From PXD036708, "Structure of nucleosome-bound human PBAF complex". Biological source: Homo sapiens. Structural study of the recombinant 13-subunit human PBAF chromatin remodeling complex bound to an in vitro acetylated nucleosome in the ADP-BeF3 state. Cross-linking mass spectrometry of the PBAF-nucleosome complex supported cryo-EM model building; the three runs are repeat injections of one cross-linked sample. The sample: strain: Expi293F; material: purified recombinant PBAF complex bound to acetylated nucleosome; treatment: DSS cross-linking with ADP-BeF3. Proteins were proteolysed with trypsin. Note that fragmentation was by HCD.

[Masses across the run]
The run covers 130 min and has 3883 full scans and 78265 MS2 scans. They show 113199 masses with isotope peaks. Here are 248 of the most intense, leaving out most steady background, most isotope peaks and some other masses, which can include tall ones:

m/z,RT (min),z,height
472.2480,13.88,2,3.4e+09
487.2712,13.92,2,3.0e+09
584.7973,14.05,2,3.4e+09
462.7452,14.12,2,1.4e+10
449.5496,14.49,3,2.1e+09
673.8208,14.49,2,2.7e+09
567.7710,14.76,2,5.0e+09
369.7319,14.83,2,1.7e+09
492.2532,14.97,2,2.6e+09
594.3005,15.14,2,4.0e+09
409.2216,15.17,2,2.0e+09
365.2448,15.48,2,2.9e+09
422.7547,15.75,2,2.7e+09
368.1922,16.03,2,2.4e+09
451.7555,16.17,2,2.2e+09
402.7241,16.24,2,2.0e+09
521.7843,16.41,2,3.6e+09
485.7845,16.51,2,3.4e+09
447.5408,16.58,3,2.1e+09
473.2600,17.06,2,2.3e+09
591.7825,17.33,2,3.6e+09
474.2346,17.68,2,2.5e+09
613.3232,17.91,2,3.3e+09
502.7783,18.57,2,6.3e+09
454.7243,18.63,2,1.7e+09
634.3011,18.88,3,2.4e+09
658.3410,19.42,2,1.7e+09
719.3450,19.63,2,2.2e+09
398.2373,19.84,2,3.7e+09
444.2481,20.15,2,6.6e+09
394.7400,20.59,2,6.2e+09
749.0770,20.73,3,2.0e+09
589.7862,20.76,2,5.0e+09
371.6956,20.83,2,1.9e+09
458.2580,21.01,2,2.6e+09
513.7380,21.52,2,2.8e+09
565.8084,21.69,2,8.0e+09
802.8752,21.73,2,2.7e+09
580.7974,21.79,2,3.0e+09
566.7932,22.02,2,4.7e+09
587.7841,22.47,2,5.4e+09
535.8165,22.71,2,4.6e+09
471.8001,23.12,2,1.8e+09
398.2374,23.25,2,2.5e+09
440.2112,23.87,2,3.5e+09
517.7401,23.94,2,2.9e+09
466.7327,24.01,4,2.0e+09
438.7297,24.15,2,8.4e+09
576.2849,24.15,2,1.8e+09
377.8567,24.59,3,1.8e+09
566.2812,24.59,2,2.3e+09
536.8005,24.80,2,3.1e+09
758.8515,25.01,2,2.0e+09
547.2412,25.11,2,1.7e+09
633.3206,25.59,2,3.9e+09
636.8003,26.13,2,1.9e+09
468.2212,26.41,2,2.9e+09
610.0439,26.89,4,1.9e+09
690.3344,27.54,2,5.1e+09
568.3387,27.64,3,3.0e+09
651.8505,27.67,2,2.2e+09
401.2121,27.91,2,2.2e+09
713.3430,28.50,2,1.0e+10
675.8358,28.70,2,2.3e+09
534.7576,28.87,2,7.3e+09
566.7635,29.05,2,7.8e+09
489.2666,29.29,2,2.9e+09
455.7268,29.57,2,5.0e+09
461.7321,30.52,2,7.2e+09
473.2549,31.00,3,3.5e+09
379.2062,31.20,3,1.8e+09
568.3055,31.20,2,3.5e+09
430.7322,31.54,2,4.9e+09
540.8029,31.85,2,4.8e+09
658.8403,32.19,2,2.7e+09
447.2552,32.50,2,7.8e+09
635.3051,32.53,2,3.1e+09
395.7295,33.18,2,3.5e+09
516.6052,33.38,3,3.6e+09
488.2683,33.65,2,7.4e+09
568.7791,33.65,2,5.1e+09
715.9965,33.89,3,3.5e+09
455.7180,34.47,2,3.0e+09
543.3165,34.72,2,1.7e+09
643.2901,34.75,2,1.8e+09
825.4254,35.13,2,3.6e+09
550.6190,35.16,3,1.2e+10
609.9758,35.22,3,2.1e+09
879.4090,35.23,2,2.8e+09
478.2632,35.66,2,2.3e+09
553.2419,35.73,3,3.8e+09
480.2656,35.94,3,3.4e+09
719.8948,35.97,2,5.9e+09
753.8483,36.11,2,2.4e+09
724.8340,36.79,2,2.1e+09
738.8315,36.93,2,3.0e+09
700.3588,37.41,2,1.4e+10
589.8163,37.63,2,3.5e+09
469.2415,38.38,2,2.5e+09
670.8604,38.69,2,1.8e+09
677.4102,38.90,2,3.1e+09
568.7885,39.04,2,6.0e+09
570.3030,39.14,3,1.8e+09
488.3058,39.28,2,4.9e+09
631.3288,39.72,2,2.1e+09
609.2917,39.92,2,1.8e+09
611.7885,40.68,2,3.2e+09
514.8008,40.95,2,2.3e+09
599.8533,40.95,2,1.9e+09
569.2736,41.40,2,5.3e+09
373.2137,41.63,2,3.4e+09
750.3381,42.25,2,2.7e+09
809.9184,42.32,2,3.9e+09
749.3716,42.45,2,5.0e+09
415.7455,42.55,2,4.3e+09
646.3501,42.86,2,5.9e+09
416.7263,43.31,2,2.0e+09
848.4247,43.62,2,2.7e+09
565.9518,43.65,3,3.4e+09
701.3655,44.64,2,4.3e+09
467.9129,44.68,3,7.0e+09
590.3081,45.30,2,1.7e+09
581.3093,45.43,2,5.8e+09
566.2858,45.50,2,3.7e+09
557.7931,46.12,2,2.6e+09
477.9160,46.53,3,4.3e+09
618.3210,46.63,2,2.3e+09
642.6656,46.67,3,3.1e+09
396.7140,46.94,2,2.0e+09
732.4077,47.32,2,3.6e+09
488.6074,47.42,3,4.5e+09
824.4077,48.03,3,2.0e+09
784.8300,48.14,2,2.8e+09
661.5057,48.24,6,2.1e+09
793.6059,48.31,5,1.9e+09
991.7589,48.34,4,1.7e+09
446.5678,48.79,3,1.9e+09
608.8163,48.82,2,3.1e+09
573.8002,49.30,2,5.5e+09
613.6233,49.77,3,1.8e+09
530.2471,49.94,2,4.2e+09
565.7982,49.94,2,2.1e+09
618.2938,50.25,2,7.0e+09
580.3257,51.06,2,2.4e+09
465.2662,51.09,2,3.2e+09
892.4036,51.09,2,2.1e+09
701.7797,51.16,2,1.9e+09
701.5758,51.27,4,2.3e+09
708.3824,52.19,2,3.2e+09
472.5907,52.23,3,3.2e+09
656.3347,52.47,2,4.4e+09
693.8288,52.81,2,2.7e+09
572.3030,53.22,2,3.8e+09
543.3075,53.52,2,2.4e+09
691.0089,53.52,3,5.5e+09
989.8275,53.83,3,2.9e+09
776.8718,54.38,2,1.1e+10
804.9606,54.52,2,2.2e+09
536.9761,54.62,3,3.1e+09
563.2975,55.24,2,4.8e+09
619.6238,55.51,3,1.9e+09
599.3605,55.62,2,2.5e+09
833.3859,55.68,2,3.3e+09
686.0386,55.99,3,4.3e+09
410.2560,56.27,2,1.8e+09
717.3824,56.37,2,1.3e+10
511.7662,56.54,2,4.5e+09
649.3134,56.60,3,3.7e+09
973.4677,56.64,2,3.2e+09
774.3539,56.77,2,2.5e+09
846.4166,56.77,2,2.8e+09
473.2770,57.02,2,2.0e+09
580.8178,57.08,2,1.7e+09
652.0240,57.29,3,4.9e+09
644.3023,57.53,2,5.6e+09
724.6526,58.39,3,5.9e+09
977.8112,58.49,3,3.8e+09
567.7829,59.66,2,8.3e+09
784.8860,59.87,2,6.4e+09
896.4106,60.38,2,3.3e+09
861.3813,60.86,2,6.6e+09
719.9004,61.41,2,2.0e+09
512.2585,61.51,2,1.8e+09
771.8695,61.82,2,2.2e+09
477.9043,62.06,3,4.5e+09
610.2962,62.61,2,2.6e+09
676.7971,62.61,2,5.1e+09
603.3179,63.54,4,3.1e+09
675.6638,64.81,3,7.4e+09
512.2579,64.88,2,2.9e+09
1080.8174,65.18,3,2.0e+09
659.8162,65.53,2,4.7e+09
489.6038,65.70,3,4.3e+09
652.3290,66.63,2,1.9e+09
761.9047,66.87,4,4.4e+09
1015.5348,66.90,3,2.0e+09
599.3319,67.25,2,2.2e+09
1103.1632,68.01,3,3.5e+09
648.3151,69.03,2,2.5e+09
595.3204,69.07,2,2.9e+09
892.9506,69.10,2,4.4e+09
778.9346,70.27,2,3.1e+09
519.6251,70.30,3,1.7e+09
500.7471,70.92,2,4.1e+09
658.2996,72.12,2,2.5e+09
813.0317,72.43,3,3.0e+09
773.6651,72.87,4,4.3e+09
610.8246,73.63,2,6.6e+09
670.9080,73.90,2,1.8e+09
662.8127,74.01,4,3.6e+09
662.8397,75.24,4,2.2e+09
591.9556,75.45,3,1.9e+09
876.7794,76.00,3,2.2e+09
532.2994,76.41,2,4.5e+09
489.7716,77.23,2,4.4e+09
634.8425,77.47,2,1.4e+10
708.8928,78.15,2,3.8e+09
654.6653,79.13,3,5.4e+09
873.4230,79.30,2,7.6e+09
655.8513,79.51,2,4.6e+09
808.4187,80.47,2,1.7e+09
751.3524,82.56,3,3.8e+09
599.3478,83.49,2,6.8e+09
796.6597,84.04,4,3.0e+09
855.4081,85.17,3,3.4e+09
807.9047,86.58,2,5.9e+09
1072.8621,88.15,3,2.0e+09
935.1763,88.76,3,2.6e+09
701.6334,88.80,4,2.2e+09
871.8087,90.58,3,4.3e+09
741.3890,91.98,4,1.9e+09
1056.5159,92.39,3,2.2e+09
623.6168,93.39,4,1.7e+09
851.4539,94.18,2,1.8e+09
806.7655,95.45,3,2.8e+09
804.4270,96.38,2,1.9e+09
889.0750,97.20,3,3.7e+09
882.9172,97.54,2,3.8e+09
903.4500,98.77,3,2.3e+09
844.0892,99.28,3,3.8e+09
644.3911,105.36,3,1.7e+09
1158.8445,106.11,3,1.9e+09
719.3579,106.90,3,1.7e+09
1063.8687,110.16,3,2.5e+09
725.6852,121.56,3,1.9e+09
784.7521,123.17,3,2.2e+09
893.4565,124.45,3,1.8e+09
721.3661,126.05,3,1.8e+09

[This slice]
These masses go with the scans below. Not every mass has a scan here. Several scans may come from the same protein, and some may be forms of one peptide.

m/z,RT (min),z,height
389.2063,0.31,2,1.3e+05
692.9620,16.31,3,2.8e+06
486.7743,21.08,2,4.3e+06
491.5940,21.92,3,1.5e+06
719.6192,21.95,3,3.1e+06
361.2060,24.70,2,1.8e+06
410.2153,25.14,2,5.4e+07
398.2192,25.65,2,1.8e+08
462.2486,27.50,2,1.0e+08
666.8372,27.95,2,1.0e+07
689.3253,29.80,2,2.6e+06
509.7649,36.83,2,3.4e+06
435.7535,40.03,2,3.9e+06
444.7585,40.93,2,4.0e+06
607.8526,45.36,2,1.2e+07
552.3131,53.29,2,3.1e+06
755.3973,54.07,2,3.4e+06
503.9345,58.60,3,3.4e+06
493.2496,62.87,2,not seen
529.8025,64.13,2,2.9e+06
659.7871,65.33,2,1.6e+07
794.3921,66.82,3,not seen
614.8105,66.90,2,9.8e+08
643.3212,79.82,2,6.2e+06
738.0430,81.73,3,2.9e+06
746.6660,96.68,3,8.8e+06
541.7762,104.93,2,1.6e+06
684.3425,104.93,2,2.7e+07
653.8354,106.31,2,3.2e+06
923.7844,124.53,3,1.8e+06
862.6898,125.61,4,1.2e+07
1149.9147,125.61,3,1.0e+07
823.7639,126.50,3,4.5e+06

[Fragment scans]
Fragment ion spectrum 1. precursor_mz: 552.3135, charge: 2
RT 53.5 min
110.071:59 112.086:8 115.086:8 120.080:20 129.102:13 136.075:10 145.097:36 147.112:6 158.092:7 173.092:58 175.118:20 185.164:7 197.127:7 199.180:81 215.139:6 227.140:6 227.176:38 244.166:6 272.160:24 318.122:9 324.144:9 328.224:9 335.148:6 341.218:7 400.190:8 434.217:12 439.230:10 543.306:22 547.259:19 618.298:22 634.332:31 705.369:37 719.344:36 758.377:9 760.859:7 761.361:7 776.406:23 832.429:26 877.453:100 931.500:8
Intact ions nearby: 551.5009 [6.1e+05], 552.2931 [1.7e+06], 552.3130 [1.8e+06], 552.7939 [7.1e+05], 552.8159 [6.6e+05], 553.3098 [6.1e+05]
Peptide matches: {"LITAASLVC(+57.02)R": 0.99}
Fragment assignments: 112.09 [imm R-NH3], 145.10 [int(TA-CO)], 158.09 [y1-NH3], 173.09 [int(TA)], 175.12 [y1], 197.13 [int(IT-H2O)], 199.18 [a2], 215.14 [int(IT)], 227.18 [b2], 272.16 [int(ASL)], 318.12 [y2-NH3], 328.22 [b3], 335.15 [y2], 434.22 [y3], 439.23 [y8++], 543.31 [precursor-H2O++], 634.33 [y5], 705.37 [y6], 776.41 [y7], 877.45 [y8]

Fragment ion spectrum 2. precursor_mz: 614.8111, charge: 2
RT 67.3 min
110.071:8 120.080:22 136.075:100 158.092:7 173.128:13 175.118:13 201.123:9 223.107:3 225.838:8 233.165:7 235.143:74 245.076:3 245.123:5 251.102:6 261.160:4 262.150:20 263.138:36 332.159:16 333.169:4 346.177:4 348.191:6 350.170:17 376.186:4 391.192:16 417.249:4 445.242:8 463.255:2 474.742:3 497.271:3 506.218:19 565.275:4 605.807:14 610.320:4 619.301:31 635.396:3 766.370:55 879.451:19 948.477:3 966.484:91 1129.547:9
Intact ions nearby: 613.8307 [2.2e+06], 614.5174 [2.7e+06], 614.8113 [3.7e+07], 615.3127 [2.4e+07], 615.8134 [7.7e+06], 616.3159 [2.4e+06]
Peptide matches: {"VYSLFLDESR": 0.99}
Fragment assignments: 120.08 [imm F], 136.08 [imm Y], 158.09 [y1-NH3], 173.13 [int(SL-CO)], 175.12 [y1], 201.12 [int(SL)], 223.11 [int(YS-CO)], 233.17 [int(LF-CO)], 235.14 [a2], 245.08 [int(DE)], 245.12 [y2-NH3], 251.10 [int(YS)], 261.16 [int(LF)], 262.15 [y2], 263.14 [b2], 332.16 [b3-H2O], 348.19 [int(SLF)], 350.17 [b3], 376.19 [int(FLD)], 391.19 [y3], 445.24 [b4-H2O], 463.26 [b4], 474.74 [y8-H2O++], 506.22 [y4], 565.28 [y9++], 605.81 [precursor-H2O++], 610.32 [b5], 619.30 [y5], 766.37 [y6], 879.45 [y7], 948.48 [y8-H2O], 966.48 [y8], 1129.55 [y9]

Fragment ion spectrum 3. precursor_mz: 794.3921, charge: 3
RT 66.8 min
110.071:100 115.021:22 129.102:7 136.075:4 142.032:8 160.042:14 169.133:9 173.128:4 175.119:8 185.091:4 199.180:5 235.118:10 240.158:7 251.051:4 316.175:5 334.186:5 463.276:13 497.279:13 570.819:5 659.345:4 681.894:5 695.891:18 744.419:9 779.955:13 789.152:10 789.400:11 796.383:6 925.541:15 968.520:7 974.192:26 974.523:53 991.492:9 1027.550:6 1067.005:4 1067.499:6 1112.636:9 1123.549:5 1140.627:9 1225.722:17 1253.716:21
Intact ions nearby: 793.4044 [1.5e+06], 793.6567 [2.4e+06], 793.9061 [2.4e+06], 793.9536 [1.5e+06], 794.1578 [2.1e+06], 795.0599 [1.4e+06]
Peptide matches: no confident match

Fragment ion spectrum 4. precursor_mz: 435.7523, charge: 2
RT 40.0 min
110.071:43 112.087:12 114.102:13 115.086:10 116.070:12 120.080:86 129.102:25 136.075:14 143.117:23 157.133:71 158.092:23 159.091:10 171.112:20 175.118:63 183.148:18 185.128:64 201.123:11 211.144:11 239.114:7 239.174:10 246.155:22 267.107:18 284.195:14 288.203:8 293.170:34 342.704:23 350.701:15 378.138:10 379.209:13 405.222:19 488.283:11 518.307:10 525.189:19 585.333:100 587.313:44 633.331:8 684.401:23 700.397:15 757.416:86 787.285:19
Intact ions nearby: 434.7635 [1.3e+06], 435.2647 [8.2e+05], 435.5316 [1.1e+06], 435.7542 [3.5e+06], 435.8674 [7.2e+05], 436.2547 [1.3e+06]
Peptide matches: {"IGLET(-18.01)SLR": 0.40, "IGLETS(-18.01)LR": 0.35, "IGLE(-18.01)TSLR": 0.20}
Fragment assignments, assuming the first: 112.09 [imm R-NH3], 143.12 [a2], 158.09 [y1-NH3], 171.11 [b2], 175.12 [y1], 284.20 [b3], 288.20 [y2], 350.70 [y6++], 379.21 [y7++], 587.31 [y5], 700.40 [y6], 757.42 [y7]

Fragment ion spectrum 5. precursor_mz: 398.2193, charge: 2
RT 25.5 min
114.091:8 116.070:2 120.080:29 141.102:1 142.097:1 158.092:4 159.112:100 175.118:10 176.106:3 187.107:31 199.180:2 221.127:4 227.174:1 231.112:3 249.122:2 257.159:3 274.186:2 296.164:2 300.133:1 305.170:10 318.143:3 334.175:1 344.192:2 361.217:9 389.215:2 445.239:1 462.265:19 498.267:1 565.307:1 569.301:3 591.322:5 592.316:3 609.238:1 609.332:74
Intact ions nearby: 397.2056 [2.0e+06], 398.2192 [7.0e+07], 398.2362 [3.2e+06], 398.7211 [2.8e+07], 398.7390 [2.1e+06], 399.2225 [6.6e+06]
Peptide matches: {"SVFTSVR": 0.99}
Fragment assignments: 120.08 [imm F], 158.09 [y1-NH3], 159.11 [a2], 175.12 [y1], 187.11 [b2], 221.13 [int(FT-CO)], 231.11 [int(FT-H2O)], 249.12 [int(FT)], 257.16 [y2-NH3], 274.19 [y2], 296.16 [y5-H2O++], 305.17 [y5++], 334.18 [b3], 344.19 [y3-NH3], 361.22 [y3], 389.22 [precursor-H2O++], 445.24 [y4-NH3], 462.27 [y4], 591.32 [y5-H2O], 609.33 [y5]

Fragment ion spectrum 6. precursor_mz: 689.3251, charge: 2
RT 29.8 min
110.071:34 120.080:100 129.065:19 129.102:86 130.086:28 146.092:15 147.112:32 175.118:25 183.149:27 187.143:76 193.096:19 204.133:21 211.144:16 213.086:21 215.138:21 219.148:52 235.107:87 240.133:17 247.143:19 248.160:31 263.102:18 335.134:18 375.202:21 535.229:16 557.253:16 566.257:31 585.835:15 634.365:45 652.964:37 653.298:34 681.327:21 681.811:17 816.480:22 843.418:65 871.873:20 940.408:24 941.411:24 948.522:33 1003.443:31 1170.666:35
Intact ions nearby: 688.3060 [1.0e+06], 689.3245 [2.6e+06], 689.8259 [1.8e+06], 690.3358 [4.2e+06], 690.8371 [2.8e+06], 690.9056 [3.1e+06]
Peptide matches: {"FVQC(+57.02)PDGE(+57.02)LQK": 0.25, "FVQC(+57.02)PD(+57.02)GELQK": 0.15}
Fragment assignments, assuming the first: 120.08 [imm F], 129.10 [y1-H2O], 130.09 [y1-NH3], 147.11 [y1], 219.15 [a2], 247.14 [b2], 375.20 [b3], 535.23 [b4], 557.25 [y9-H2O++], 566.26 [y9++], 843.42 [y7], 1003.44 [y8]

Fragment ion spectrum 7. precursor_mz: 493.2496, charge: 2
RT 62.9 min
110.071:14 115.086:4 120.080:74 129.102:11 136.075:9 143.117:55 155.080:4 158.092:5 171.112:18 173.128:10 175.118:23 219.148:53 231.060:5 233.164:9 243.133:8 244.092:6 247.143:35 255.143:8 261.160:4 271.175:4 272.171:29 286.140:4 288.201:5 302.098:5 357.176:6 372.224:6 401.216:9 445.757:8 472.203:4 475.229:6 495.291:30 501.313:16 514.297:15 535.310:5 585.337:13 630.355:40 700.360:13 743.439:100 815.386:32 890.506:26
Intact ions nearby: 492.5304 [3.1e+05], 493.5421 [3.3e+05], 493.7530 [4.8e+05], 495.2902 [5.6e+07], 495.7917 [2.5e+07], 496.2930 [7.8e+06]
Peptide matches: {"GLDDALEPR": 0.99}
Fragment assignments: 143.12 [a2], 158.09 [y1-NH3], 171.11 [b2], 175.12 [y1], 255.14 [y2-NH3], 272.17 [y2], 286.14 [b3], 302.10 [int(DDA)], 401.22 [y3], 472.20 [b5], 514.30 [y4], 585.34 [y5], 700.36 [y6], 815.39 [y7]

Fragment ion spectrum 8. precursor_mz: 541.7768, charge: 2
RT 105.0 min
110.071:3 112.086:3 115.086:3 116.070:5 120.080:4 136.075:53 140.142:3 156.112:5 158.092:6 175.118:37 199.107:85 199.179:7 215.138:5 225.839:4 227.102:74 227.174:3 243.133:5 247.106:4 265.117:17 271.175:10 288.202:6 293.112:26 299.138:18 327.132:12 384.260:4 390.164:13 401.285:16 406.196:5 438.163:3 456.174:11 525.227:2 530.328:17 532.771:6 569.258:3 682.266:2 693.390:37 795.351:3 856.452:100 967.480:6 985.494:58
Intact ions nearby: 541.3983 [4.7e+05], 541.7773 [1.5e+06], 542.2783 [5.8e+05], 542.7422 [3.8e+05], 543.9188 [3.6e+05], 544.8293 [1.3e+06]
Peptide matches: {"PEYYELIR": 0.99}
Fragment assignments: 112.09 [imm R-NH3], 136.08 [imm Y], 158.09 [y1-NH3], 175.12 [y1], 199.11 [a2], 199.18 [int(LI-CO)], 215.14 [int(EL-CO)], 227.10 [b2], 227.17 [int(LI)], 243.13 [int(EL)], 265.12 [int(EY-CO)], 271.18 [y2-NH3], 288.20 [y2], 293.11 [int(EY)], 299.14 [int(YY-CO)], 327.13 [int(YY)], 384.26 [y3-NH3], 390.16 [b3], 401.29 [y3], 406.20 [int(YEL)], 438.16 [int(EYY-H2O)], 456.17 [int(EYY)], 530.33 [y4], 532.77 [precursor-H2O++], 569.26 [int(YYEL)], 682.27 [b5], 693.39 [y5], 795.35 [b6], 856.45 [y6], 967.48 [y7-H2O], 985.49 [y7]

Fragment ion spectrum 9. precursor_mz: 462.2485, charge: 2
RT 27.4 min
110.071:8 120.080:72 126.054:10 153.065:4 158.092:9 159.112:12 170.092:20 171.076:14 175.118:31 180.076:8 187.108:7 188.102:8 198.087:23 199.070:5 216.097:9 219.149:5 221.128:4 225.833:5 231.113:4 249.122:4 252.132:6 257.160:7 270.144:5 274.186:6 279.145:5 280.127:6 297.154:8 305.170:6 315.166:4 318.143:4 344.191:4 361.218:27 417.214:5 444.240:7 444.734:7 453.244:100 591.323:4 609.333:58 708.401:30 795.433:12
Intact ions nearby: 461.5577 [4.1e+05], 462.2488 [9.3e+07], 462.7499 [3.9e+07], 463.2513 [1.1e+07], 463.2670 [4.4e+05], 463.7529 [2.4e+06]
Against scan 5, the neutral mass is about 128.06 Da heavier. The peaks in common include scan 5's y1, y2, y3, y5 and y5++. Shifted by that mass: scan 5's b2 to 315.17 (b3 here).
Peptide matches: {"QSVFTSVR": 0.99}
Fragment assignments: 120.08 [imm F], 158.09 [y1-NH3], 159.11 [int(SV-CO)], 175.12 [y1], 187.11 [int(SV)], 188.10 [a2], 198.09 [b2-H2O], 199.07 [b2-NH3], 216.10 [b2], 221.13 [int(FT-CO)], 231.11 [int(FT-H2O)], 249.12 [int(FT)], 257.16 [y2-NH3], 274.19 [y2], 297.15 [b3-H2O], 305.17 [y5++], 315.17 [b3], 344.19 [y3-NH3], 361.22 [y3], 453.24 [precursor-H2O++], 591.32 [y5-H2O], 609.33 [y5], 708.40 [y6], 795.43 [y7]

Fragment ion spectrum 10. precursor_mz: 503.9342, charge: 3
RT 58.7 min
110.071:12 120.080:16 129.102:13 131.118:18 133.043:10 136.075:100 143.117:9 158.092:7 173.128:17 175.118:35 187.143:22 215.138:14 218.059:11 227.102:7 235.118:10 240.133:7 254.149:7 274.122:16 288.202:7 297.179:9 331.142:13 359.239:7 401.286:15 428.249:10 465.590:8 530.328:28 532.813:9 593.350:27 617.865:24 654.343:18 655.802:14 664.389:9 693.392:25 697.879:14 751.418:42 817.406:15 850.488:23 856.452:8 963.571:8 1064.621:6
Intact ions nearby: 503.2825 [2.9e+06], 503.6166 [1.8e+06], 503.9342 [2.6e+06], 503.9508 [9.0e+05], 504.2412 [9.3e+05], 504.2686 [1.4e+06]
Peptide matches: {"KE(+57.02)LPEYYELIR": 0.25, "KELPE(+57.02)YYELIR": 0.05}
Fragment assignments, assuming the first: 136.08 [imm Y], 158.09 [y1-NH3], 175.12 [y1], 227.10 [int(PE)], 254.15 [b4-H2O++], 288.20 [y2], 401.29 [y3], 428.25 [b3], 530.33 [y4], 654.34 [b5], 693.39 [y5], 817.41 [b6], 856.45 [y6]

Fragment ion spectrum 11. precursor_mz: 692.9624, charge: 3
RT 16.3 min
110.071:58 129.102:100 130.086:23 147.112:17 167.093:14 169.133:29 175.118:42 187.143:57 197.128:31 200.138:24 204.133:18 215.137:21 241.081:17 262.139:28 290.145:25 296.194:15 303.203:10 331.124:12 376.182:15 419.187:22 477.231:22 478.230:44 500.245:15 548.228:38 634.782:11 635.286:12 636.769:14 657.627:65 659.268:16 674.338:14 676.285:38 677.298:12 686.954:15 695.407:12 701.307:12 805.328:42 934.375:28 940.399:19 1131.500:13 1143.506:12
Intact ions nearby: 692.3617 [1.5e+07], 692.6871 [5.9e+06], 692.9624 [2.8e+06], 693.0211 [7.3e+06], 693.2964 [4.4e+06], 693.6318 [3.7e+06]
Peptide matches: {"AKPVVSDDDSEEEQEEDR": 0.90}
Fragment assignments: 175.12 [y1], 200.14 [b2], 290.15 [y2], 296.19 [int(PVV)], 419.19 [y3], 548.23 [y4], 676.29 [y5], 686.95 [precursor-H2O+++], 701.31 [b13++], 805.33 [y6], 934.38 [y7], 1143.51 [b11]

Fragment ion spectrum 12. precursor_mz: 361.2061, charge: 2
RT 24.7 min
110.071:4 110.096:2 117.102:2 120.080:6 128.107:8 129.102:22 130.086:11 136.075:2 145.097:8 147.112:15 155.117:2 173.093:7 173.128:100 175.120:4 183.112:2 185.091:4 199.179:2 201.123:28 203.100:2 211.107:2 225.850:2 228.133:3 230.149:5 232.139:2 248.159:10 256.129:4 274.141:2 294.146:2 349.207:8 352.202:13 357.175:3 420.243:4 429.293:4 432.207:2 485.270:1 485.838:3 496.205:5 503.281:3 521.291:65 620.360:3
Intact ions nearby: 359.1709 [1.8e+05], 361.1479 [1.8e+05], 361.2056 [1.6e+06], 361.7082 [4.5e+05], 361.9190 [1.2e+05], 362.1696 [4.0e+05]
Peptide matches: {"TVTATTK": 0.99}
Fragment assignments: 129.10 [y1-H2O], 130.09 [y1-NH3], 145.10 [int(TA-CO)], 147.11 [y1], 173.09 [int(TA)], 173.13 [a2], 183.11 [b2-H2O], 185.09 [int(TT-H2O)], 201.12 [b2], 203.10 [int(TT)], 230.15 [y2-H2O], 248.16 [y2], 256.13 [int(TAT-H2O)], 274.14 [int(TAT)], 349.21 [y3], 352.20 [precursor-H2O++], 420.24 [y4], 503.28 [y5-H2O], 521.29 [y5], 620.36 [y6]

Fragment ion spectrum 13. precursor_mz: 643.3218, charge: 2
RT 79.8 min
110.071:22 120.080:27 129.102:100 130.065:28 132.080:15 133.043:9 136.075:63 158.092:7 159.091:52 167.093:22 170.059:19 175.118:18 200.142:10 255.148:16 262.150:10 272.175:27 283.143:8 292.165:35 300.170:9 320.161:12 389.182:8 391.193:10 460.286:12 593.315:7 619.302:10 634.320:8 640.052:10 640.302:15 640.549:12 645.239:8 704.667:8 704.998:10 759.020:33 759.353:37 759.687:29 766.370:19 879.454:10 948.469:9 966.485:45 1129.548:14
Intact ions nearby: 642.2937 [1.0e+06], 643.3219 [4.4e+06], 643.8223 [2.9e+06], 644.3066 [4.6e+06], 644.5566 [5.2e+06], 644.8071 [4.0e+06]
Relative to scan 2, this peptide measures about 57.02 Da heavier. Shared peaks include that scan's y1, y2, y3, y5, y6, y7, y8 and y9. Shifted by that mass: scan 2's b2 to 320.16.
Peptide matches: {"(+57.02)-VYSLFLDESR": 0.80}
Fragment assignments: 120.08 [imm F], 129.10 [a1], 136.08 [imm Y], 158.09 [y1-NH3], 175.12 [y1], 262.15 [y2], 292.17 [a2], 320.16 [b2], 389.18 [b3-H2O], 391.19 [y3], 619.30 [y5], 634.32 [precursor-H2O++], 766.37 [y6], 879.45 [y7], 948.47 [y8-H2O], 966.49 [y8], 1129.55 [y9]

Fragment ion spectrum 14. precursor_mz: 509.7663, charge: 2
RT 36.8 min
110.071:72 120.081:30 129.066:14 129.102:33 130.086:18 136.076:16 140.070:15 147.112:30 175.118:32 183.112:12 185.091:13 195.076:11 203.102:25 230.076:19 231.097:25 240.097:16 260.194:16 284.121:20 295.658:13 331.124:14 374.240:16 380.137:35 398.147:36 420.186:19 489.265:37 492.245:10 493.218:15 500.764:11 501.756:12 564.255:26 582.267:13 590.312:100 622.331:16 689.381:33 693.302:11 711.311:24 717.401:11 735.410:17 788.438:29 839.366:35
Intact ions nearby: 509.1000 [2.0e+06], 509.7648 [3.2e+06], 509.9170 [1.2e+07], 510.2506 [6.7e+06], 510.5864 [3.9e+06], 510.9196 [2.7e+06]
Peptide matches: unidentified

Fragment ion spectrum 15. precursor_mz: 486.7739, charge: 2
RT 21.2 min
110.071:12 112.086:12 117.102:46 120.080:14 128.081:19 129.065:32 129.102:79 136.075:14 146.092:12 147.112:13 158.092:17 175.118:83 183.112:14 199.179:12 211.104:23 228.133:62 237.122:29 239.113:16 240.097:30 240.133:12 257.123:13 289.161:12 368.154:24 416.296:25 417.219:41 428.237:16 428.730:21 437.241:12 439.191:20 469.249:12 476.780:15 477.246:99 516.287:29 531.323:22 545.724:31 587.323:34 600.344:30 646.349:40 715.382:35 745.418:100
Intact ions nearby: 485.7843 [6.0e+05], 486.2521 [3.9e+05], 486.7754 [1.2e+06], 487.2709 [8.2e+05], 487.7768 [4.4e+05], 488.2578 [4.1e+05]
Peptide matches: {"VQVDDIKR": 0.99}
Fragment assignments: 112.09 [imm R-NH3], 158.09 [y1-NH3], 175.12 [y1], 211.10 [b2-NH3], 228.13 [b2], 416.30 [y3], 428.24 [y7-H2O++], 428.73 [y7-NH3++], 437.24 [y7++], 531.32 [y4], 646.35 [y5], 745.42 [y6]

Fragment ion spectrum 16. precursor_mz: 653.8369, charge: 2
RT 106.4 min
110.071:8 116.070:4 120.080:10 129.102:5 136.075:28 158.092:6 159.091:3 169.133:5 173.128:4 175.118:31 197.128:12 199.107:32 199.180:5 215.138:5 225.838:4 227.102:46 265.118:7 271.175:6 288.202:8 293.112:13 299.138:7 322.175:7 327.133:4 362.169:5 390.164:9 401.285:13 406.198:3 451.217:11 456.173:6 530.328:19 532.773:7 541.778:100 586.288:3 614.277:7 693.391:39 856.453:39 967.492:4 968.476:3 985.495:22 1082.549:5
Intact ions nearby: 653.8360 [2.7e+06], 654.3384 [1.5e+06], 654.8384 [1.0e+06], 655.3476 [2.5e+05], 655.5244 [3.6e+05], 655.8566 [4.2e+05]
Relative to scan 8, this peptide measures about 224.12 Da heavier. Recurring here: that scan's y1, y2, y3, y4, y5, y6 and y7. Moved by the same mass: scan 8's b2 to 451.22 (b4 here), b3 to 614.28 (b5 here).
Peptide matches: {"(-18.01)-ELPEYYELIR": 0.75}
Fragment assignments: 136.08 [imm Y], 158.09 [y1-NH3], 175.12 [y1], 197.13 [a2], 199.11 [int(PE-CO)], 227.10 [int(PE)], 265.12 [int(EY-CO)], 271.18 [y2-NH3], 288.20 [y2], 293.11 [int(EY)], 299.14 [int(YY-CO)], 322.18 [b3], 327.13 [int(YY)], 390.16 [int(PEY)], 401.29 [y3], 406.20 [int(YEL)], 451.22 [b4], 456.17 [int(EYY)], 530.33 [y4], 532.77 [y8-H2O++], 541.78 [y8++], 586.29 [a5], 614.28 [b5], 693.39 [y5], 856.45 [y6], 967.49 [y7-H2O], 968.48 [y7-NH3], 985.50 [y7], 1082.55 [y8]

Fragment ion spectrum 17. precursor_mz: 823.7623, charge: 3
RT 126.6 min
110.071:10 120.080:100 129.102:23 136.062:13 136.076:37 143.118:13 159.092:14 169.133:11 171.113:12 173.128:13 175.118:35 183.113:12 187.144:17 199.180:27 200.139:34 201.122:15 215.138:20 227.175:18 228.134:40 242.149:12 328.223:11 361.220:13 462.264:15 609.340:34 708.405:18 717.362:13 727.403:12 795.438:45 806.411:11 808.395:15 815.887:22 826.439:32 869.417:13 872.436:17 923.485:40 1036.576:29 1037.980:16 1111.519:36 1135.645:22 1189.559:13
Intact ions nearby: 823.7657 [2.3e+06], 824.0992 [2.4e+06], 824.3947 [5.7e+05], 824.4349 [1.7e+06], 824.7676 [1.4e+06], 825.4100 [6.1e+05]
Compared with scan 9, the neutral mass is about 1545.78 Da heavier. Shared peaks include scan 9's y1, y3, y5, y6 and y7.
Peptide matches: {"NLEGSLIYEDSIVLQSVFTSVR": 0.99}
Fragment assignments: 120.08 [imm F], 136.08 [imm Y], 173.13 [int(SL-CO)], 175.12 [y1], 183.11 [int(SL-H2O)], 199.18 [int(LI-CO)], 200.14 [a2], 201.12 [int(SL)], 227.18 [int(LI)], 228.13 [b2], 242.15 [int(LQ)], 361.22 [y3], 462.26 [y4], 609.34 [y5], 708.41 [y6], 727.40 [b7], 795.44 [y7], 872.44 [b8-H2O], 923.49 [y8], 1036.58 [y9], 1135.65 [y10]

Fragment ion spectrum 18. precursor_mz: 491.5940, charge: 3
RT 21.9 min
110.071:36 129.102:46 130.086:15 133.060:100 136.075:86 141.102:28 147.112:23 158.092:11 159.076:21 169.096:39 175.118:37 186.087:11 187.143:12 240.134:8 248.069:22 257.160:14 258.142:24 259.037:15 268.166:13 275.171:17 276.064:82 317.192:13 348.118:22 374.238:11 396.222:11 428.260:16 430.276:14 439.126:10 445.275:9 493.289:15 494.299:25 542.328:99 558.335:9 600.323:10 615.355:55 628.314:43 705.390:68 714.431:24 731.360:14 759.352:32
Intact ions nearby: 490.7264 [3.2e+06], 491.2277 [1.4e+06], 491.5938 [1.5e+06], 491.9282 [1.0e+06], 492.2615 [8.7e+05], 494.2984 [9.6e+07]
Peptide matches: {"RQASQGMVGQLAAR": 0.99}
Fragment assignments: 158.09 [y1-NH3], 175.12 [y1], 317.19 [y3], 430.28 [y4], 558.34 [y5], 600.32 [a6], 615.36 [y6], 628.31 [b6], 731.36 [a7], 759.35 [b7]

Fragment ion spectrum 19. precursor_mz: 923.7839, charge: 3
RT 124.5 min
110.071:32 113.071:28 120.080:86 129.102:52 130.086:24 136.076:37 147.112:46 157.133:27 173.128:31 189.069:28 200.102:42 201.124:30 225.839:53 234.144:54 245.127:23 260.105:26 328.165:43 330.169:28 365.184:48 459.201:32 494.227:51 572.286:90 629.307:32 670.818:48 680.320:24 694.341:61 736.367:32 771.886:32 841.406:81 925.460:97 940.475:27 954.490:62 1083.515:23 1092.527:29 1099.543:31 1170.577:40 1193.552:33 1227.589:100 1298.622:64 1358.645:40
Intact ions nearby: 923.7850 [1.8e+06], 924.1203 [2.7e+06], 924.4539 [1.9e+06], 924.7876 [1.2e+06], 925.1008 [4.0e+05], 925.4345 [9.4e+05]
Peptide matches: {"GMAQALGPDTPFTAIAGSEIFSLEMSK": 0.99}
Fragment assignments: 120.08 [imm F], 129.10 [y1-H2O], 130.09 [y1-NH3], 147.11 [y1], 173.13 [int(SL-CO)], 189.07 [b2], 200.10 [int(AQ)], 201.12 [int(SL)], 234.14 [y2], 245.13 [int(PF)], 260.11 [b3], 365.18 [y3], 459.20 [b5], 494.23 [y4], 572.29 [b6], 629.31 [b7], 694.34 [y6], 841.41 [y7], 954.49 [y8], 1099.54 [y21++], 1170.58 [y10], 1227.59 [y11], 1298.62 [y12], 1358.65 [b14]

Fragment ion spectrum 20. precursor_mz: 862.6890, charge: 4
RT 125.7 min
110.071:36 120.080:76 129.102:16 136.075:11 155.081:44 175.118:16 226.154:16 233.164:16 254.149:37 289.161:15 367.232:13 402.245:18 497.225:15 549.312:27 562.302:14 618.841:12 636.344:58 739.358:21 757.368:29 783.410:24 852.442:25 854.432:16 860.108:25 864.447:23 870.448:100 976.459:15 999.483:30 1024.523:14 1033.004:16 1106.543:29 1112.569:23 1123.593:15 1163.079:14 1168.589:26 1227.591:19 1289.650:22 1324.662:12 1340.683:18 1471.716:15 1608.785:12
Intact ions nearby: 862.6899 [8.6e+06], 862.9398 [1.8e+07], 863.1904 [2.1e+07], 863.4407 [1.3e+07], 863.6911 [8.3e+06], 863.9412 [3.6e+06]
Peptide matches: {"EEGKAEIIPGVLFIDEVHMLDIESFSFLNR": 0.99}
Fragment assignments: 110.07 [imm H], 120.08 [imm F], 155.08 [int(PG)], 175.12 [y1], 254.15 [int(PGV)], 289.16 [y2], 367.23 [int(IPGV)], 402.25 [y3], 549.31 [y4], 562.30 [b11++], 618.84 [b12++], 636.34 [y5], 739.36 [b7-H2O], 757.37 [b7], 783.41 [y6], 852.44 [b8-H2O], 854.43 [y14++], 860.11 [b23+++], 870.45 [b8], 976.46 [y16++], 999.48 [y8], 1024.52 [b10], 1033.00 [y17++], 1106.54 [y18++], 1112.57 [y9], 1123.59 [b11], 1163.08 [y19++], 1168.59 [b21++], 1227.59 [y10], 1289.65 [b23++], 1324.66 [b24-NH3++], 1340.68 [y11], 1471.72 [y12], 1608.79 [y13]

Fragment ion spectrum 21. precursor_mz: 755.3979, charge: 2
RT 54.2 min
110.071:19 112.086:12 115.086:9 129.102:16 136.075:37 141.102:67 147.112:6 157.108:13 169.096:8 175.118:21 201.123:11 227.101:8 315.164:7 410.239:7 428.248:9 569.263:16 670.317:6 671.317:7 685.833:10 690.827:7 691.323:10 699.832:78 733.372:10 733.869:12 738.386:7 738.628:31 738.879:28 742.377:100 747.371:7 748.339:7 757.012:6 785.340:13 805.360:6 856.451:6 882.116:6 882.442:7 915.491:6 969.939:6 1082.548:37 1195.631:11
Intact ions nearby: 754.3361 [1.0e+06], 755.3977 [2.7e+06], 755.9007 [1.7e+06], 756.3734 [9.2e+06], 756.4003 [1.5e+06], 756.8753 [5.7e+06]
Peptide matches: {"KE(+57.02)LPEYYELIR": 0.30, "K(+57.02)ELPEYYELIR": 0.05}
Fragment assignments, assuming the first: 112.09 [imm R-NH3], 136.08 [imm Y], 157.11 [y1-H2O], 175.12 [y1], 315.16 [b2], 410.24 [b3-H2O], 428.25 [b3], 856.45 [y6], 1082.55 [y8], 1195.63 [y9]

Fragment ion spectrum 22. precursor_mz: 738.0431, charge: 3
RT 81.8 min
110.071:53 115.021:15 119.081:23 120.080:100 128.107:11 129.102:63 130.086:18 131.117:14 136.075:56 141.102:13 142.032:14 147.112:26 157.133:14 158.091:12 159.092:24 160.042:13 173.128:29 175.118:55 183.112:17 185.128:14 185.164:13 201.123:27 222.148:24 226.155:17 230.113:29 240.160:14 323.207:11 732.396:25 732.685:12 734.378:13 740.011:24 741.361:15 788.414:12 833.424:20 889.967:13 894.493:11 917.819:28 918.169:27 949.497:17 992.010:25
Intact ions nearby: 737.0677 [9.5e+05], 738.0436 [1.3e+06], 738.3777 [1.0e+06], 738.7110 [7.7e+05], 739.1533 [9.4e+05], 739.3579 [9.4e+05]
Peptide matches: {"TQGFLALFSGDTGEIK(+57.02)SEVR": 0.20, "TQGFLALFSGDTGEIKSE(+57.02)VR": 0.05, "TQGFLALFSGDTGE(+57.02)IKSEVR": 0.05}
Fragment assignments, assuming the first: 120.08 [imm F], 158.09 [y1-NH3], 175.12 [y1], 230.11 [b2], 741.36 [y13++], 833.42 [y15++], 889.97 [y16++], 992.01 [y18++]

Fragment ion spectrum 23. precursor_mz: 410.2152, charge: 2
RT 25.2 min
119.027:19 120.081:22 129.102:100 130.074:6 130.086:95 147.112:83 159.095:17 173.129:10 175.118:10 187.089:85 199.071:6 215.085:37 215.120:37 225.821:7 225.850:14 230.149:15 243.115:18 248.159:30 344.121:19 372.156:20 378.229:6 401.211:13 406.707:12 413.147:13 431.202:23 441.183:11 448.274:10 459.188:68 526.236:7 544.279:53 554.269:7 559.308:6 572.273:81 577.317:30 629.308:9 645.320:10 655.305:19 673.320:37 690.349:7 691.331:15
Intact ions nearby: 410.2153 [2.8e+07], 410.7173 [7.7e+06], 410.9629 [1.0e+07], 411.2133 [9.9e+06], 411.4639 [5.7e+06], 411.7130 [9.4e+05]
Peptide matches: none found

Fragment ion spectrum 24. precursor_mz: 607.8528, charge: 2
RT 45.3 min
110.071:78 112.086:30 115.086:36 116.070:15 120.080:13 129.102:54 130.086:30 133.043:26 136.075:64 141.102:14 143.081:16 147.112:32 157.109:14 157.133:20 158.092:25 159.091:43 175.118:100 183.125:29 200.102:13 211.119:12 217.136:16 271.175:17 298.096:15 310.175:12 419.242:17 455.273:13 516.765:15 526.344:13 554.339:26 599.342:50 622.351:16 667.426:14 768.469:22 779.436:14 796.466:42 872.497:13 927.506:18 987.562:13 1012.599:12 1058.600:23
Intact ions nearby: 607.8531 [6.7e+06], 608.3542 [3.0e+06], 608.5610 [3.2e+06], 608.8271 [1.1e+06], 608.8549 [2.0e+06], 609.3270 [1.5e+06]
Peptide matches: {"RAAGVVLEMIR": 0.99}
Fragment assignments: 112.09 [imm R-NH3], 157.11 [y1-H2O], 158.09 [y1-NH3], 175.12 [y1], 200.10 [int(AAG)], 211.12 [b2-NH3], 271.18 [y2-NH3], 419.24 [y3], 455.27 [b5], 526.34 [a6], 554.34 [b6], 599.34 [precursor-NH3++], 667.43 [b7], 768.47 [a8], 779.44 [b8-NH3], 796.47 [b8], 927.51 [b9], 987.56 [y9], 1058.60 [y10]

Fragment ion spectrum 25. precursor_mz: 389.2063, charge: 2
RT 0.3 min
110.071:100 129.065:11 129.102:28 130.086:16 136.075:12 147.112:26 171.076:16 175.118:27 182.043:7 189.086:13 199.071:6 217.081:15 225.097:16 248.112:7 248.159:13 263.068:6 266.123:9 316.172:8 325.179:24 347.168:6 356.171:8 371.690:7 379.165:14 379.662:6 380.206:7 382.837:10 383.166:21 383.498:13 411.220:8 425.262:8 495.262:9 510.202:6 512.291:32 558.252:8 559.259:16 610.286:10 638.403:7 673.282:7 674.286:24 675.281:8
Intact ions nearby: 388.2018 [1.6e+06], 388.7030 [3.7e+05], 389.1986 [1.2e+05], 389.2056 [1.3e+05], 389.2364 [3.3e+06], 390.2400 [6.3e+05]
Peptide matches: {"GAHSHIR": 0.95}
Fragment assignments: 110.07 [imm H], 129.07 [b2], 175.12 [y1], 225.10 [int(HS)], 248.11 [b3-H2O], 266.12 [b3], 316.17 [y5-H2O++], 325.18 [y5++], 380.21 [precursor-H2O++], 425.26 [y3], 495.26 [y4-NH3], 512.29 [y4]

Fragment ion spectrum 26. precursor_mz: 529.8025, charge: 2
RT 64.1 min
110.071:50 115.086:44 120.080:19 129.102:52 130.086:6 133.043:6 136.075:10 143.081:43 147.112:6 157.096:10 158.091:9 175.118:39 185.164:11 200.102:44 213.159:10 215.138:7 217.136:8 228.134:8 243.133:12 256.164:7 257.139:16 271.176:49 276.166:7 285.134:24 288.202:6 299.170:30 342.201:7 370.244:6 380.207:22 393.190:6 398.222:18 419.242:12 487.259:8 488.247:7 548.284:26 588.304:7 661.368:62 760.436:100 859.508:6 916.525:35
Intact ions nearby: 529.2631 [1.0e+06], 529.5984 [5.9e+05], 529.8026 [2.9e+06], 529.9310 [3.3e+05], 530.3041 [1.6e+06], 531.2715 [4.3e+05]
Against scan 24, the neutral mass is about 156.10 Da lighter. Shared peaks include that scan's y1 and y3. Shifted by that mass: that scan's b5 to 299.17 (b4 here).
Peptide matches: {"AAGVVLEMIR": 0.99}
Fragment assignments: 115.09 [a2], 129.10 [int(GV-CO)], 143.08 [b2], 157.10 [int(GV)], 158.09 [y1-NH3], 175.12 [y1], 185.16 [int(VL-CO)], 200.10 [b3], 213.16 [int(VL)], 215.14 [int(LE-CO)], 228.13 [int(AGV)], 243.13 [int(LE)], 256.16 [int(GVV)], 271.18 [y2-NH3], 288.20 [y2], 299.17 [b4], 342.20 [int(VLE)], 419.24 [y3], 487.26 [int(LEMI)], 548.28 [y4], 661.37 [y5], 760.44 [y6], 859.51 [y7], 916.53 [y8]

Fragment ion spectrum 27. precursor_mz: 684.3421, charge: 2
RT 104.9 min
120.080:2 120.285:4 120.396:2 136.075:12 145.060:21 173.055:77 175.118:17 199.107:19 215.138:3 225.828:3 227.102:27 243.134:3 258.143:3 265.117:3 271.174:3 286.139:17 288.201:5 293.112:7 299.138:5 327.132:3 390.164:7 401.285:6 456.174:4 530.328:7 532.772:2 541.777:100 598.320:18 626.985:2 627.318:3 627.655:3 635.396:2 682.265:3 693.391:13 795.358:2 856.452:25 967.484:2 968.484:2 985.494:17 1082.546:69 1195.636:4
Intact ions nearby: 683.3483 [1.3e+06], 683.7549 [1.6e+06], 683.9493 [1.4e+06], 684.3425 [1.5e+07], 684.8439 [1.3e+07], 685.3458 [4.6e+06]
Against scan 8, the neutral mass is about 285.13 Da heavier. The two peak together, so the shorter may have broken off the longer in the ion source. The peaks in common include that scan's y1, y2, y3, y4, y5, y6 and y7.
Peptide matches: {"(+43.01)-ELPEYYELIR": 0.90}
Fragment assignments: 136.08 [imm Y], 145.06 [a1], 173.06 [b1], 175.12 [y1], 199.11 [int(PE-CO)], 215.14 [int(EL-CO)], 227.10 [int(PE)], 243.13 [int(EL)], 258.14 [a2], 265.12 [int(EY-CO)], 271.17 [y2-NH3], 286.14 [b2], 288.20 [y2], 293.11 [int(EY)], 299.14 [int(YY-CO)], 327.13 [int(YY)], 390.16 [int(PEY)], 401.29 [y3], 456.17 [int(EYY)], 530.33 [y4], 532.77 [y8-H2O++], 541.78 [y8++], 598.32 [y9++], 682.27 [int(PEYYE)], 693.39 [y5], 795.36 [int(PEYYEL)], 856.45 [y6], 967.48 [y7-H2O], 968.48 [y7-H2O M+1], 985.49 [y7], 1082.55 [y8], 1195.64 [y9]

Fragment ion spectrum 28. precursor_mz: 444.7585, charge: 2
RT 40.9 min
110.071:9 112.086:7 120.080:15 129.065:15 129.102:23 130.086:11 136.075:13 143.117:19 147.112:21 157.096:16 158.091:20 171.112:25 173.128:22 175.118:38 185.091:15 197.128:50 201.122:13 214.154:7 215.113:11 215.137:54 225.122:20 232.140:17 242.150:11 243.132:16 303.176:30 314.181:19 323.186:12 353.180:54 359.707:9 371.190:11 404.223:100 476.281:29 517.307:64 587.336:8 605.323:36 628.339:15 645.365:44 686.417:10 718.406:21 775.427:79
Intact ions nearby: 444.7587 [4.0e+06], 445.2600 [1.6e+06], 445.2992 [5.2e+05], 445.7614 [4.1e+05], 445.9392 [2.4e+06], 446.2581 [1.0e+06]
Peptide matches: {"IGLETSLR": 0.99}
Fragment assignments: 112.09 [imm R-NH3], 143.12 [a2], 158.09 [y1-NH3], 171.11 [b2], 175.12 [y1], 359.71 [y6++], 476.28 [y4], 605.32 [y5], 718.41 [y6], 775.43 [y7]

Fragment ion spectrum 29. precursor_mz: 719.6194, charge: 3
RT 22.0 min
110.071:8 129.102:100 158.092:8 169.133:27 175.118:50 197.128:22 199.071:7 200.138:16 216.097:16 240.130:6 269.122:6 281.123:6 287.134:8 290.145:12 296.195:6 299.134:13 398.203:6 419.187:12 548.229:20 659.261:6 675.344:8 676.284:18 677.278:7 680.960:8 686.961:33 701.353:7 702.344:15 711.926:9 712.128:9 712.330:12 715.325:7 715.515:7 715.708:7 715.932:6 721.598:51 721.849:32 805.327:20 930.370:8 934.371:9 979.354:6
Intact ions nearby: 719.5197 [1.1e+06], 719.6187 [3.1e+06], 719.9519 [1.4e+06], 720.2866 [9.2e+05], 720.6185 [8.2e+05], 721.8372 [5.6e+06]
Peptide matches: {"AKPVVS(+79.97)DDDSEEEQEEDR": 0.45, "AKPVVSDDDS(+79.97)EEEQEEDR": 0.40}
Fragment assignments, assuming the first: 158.09 [y1-NH3], 175.12 [y1], 200.14 [b2], 290.15 [y2], 296.20 [int(PVV)], 419.19 [y3], 548.23 [y4], 659.26 [y5-NH3], 676.28 [y5], 686.96 [precursor-H3PO4+++], 805.33 [y6], 930.37 [y16-H3PO4++], 934.37 [y7], 979.35 [y16++]

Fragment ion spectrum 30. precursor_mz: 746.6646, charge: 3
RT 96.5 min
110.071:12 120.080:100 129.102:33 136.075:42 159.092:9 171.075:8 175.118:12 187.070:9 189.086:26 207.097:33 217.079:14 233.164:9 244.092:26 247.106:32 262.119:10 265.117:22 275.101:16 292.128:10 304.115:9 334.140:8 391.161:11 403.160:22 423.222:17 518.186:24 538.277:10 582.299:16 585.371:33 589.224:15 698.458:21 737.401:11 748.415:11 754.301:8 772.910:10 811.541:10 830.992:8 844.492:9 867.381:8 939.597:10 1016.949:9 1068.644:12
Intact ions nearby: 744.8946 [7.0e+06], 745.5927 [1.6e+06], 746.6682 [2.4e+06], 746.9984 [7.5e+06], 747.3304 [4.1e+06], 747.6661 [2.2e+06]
Peptide matches: {"EYQDAFLFNELKGETMDTS": 0.60}
Fragment assignments: 120.08 [imm F], 136.08 [imm Y], 187.07 [int(DA)], 189.09 [y2-H2O], 207.10 [y2], 244.09 [int(QD)], 262.12 [int(FN)], 265.12 [a2], 275.10 [b2-H2O], 292.13 [int(YQ)], 304.12 [y3-H2O], 334.14 [int(DAF)], 391.16 [int(FNE)], 403.16 [b3-H2O], 518.19 [b4-H2O], 589.22 [b5-H2O], 754.30 [b6], 867.38 [b7]

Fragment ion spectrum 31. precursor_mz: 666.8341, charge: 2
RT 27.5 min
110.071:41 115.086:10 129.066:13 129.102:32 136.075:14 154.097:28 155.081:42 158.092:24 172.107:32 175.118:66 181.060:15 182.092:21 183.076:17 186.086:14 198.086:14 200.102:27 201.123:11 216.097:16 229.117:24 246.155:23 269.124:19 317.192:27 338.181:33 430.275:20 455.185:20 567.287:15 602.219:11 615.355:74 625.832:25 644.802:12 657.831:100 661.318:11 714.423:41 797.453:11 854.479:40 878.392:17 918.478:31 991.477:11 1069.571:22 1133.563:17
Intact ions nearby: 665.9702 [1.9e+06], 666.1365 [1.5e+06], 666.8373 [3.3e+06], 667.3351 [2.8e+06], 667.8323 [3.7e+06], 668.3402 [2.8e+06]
Relative to scan 18, this peptide measures about 140.11 Da lighter. Shared peaks include that scan's y1, y3, y4 and y6.
Peptide matches: {"QASQGM(+15.99)VGQLAAR": 0.99}
Fragment assignments: 158.09 [y1-NH3], 172.11 [a2], 175.12 [y1], 182.09 [b2-H2O], 183.08 [b2-NH3], 186.09 [int(QG)], 198.09 [int(SQ-H2O)], 200.10 [b2], 216.10 [int(SQ)], 246.16 [y2], 269.12 [b3-H2O], 317.19 [y3], 430.28 [y4], 455.19 [b5-NH3], 567.29 [y11++], 602.22 [b6-NH3], 615.36 [y6], 657.83 [precursor-H2O++], 714.42 [y7], 854.48 [y9-CH4SO], 918.48 [y9], 1069.57 [y11-CH4SO], 1133.56 [y11]

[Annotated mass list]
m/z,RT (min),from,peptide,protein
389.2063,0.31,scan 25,GAHSHIR,RUVBL2
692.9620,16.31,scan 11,AKPVVSDDDSEEEQEEDR,SMARCA4
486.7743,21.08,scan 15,VQVDDIKR,RUVBL2
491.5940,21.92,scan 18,RQASQGMVGQLAAR,RUVBL2
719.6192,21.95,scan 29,AKPVVS(+79.97)DDDSEEEQEEDR (site uncertain),SMARCA4
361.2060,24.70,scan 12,TVTATTK,RUVBL2
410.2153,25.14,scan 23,unknown,-
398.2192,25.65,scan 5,SVFTSVR,SMARCA4
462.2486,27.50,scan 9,QSVFTSVR,SMARCA4
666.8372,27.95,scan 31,QASQGM(+15.99)VGQLAAR,RUVBL2
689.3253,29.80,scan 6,FVQC(+57.02)PDGE(+57.02)LQK (only a guess),"RUVBL2, if the peptide is right"
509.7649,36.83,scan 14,unknown,-
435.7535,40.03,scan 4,IGLET(-18.01)SLR (site uncertain),RUVBL2
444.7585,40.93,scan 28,IGLETSLR,RUVBL2
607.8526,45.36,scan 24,RAAGVVLEMIR,RUVBL2
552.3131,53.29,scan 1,LITAASLVC(+57.02)R,RUVBL2
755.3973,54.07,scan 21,KE(+57.02)LPEYYELIR (only a guess),"SMARCA4 (or a close relative), if the peptide is right"
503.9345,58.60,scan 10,KE(+57.02)LPEYYELIR (only a guess),"SMARCA4 (or a close relative), if the peptide is right"
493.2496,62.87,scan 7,GLDDALEPR,RUVBL2
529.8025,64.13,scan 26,AAGVVLEMIR,RUVBL2
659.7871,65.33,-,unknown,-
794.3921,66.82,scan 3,unknown,-
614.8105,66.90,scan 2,VYSLFLDESR,RUVBL2
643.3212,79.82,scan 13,(+57.02)-VYSLFLDESR (uncertain),"RUVBL2, if the peptide is right"
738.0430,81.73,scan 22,TQGFLALFSGDTGEIK(+57.02)SEVR (only a guess),"RUVBL2, if the peptide is right"
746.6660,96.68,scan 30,EYQDAFLFNELKGETMDTS (uncertain),"RUVBL2, if the peptide is right"
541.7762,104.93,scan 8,PEYYELIR,SMARCA4 (or a close relative)
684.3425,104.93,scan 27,(+43.01)-ELPEYYELIR,SMARCA4 (or a close relative)
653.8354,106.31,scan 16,(-18.01)-ELPEYYELIR (uncertain),"SMARCA4 (or a close relative), if the peptide is right"
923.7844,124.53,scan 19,GMAQALGPDTPFTAIAGSEIFSLEMSK,RUVBL2
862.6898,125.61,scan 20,EEGKAEIIPGVLFIDEVHMLDIESFSFLNR,RUVBL2
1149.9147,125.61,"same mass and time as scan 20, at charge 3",EEGKAEIIPGVLFIDEVHMLDIESFSFLNR,RUVBL2
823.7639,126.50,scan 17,NLEGSLIYEDSIVLQSVFTSVR,SMARCA4

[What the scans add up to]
- Scans 1, 2, 4, 7, 12, 15, 18, 19, 20, 24, 25, 26, 28 and 31: 13 peptides of RuvB-like 2 (RUVBL2, Q9Y230). These scans cover residues 3-9, 23-29, 32-64, 89-115, 285-314, 393-400, 405-414 and 421-438 of its 463 residues. Scans 6, 13, 22 and 30 may belong here too.
- Scans 5, 8, 9, 11, 17, 27 and 29: 6 peptides of SWI/SNF-related matrix-associated actin-dependent regulator of chromatin subfamily A member 4 (SMARCA4, P51532). These scans cover residues 1493-1502, 1540-1561 and 1622-1639 of its 1647 residues. 2 of the peptides could also come from a close relative. Scans 10, 16 and 21 may belong here too.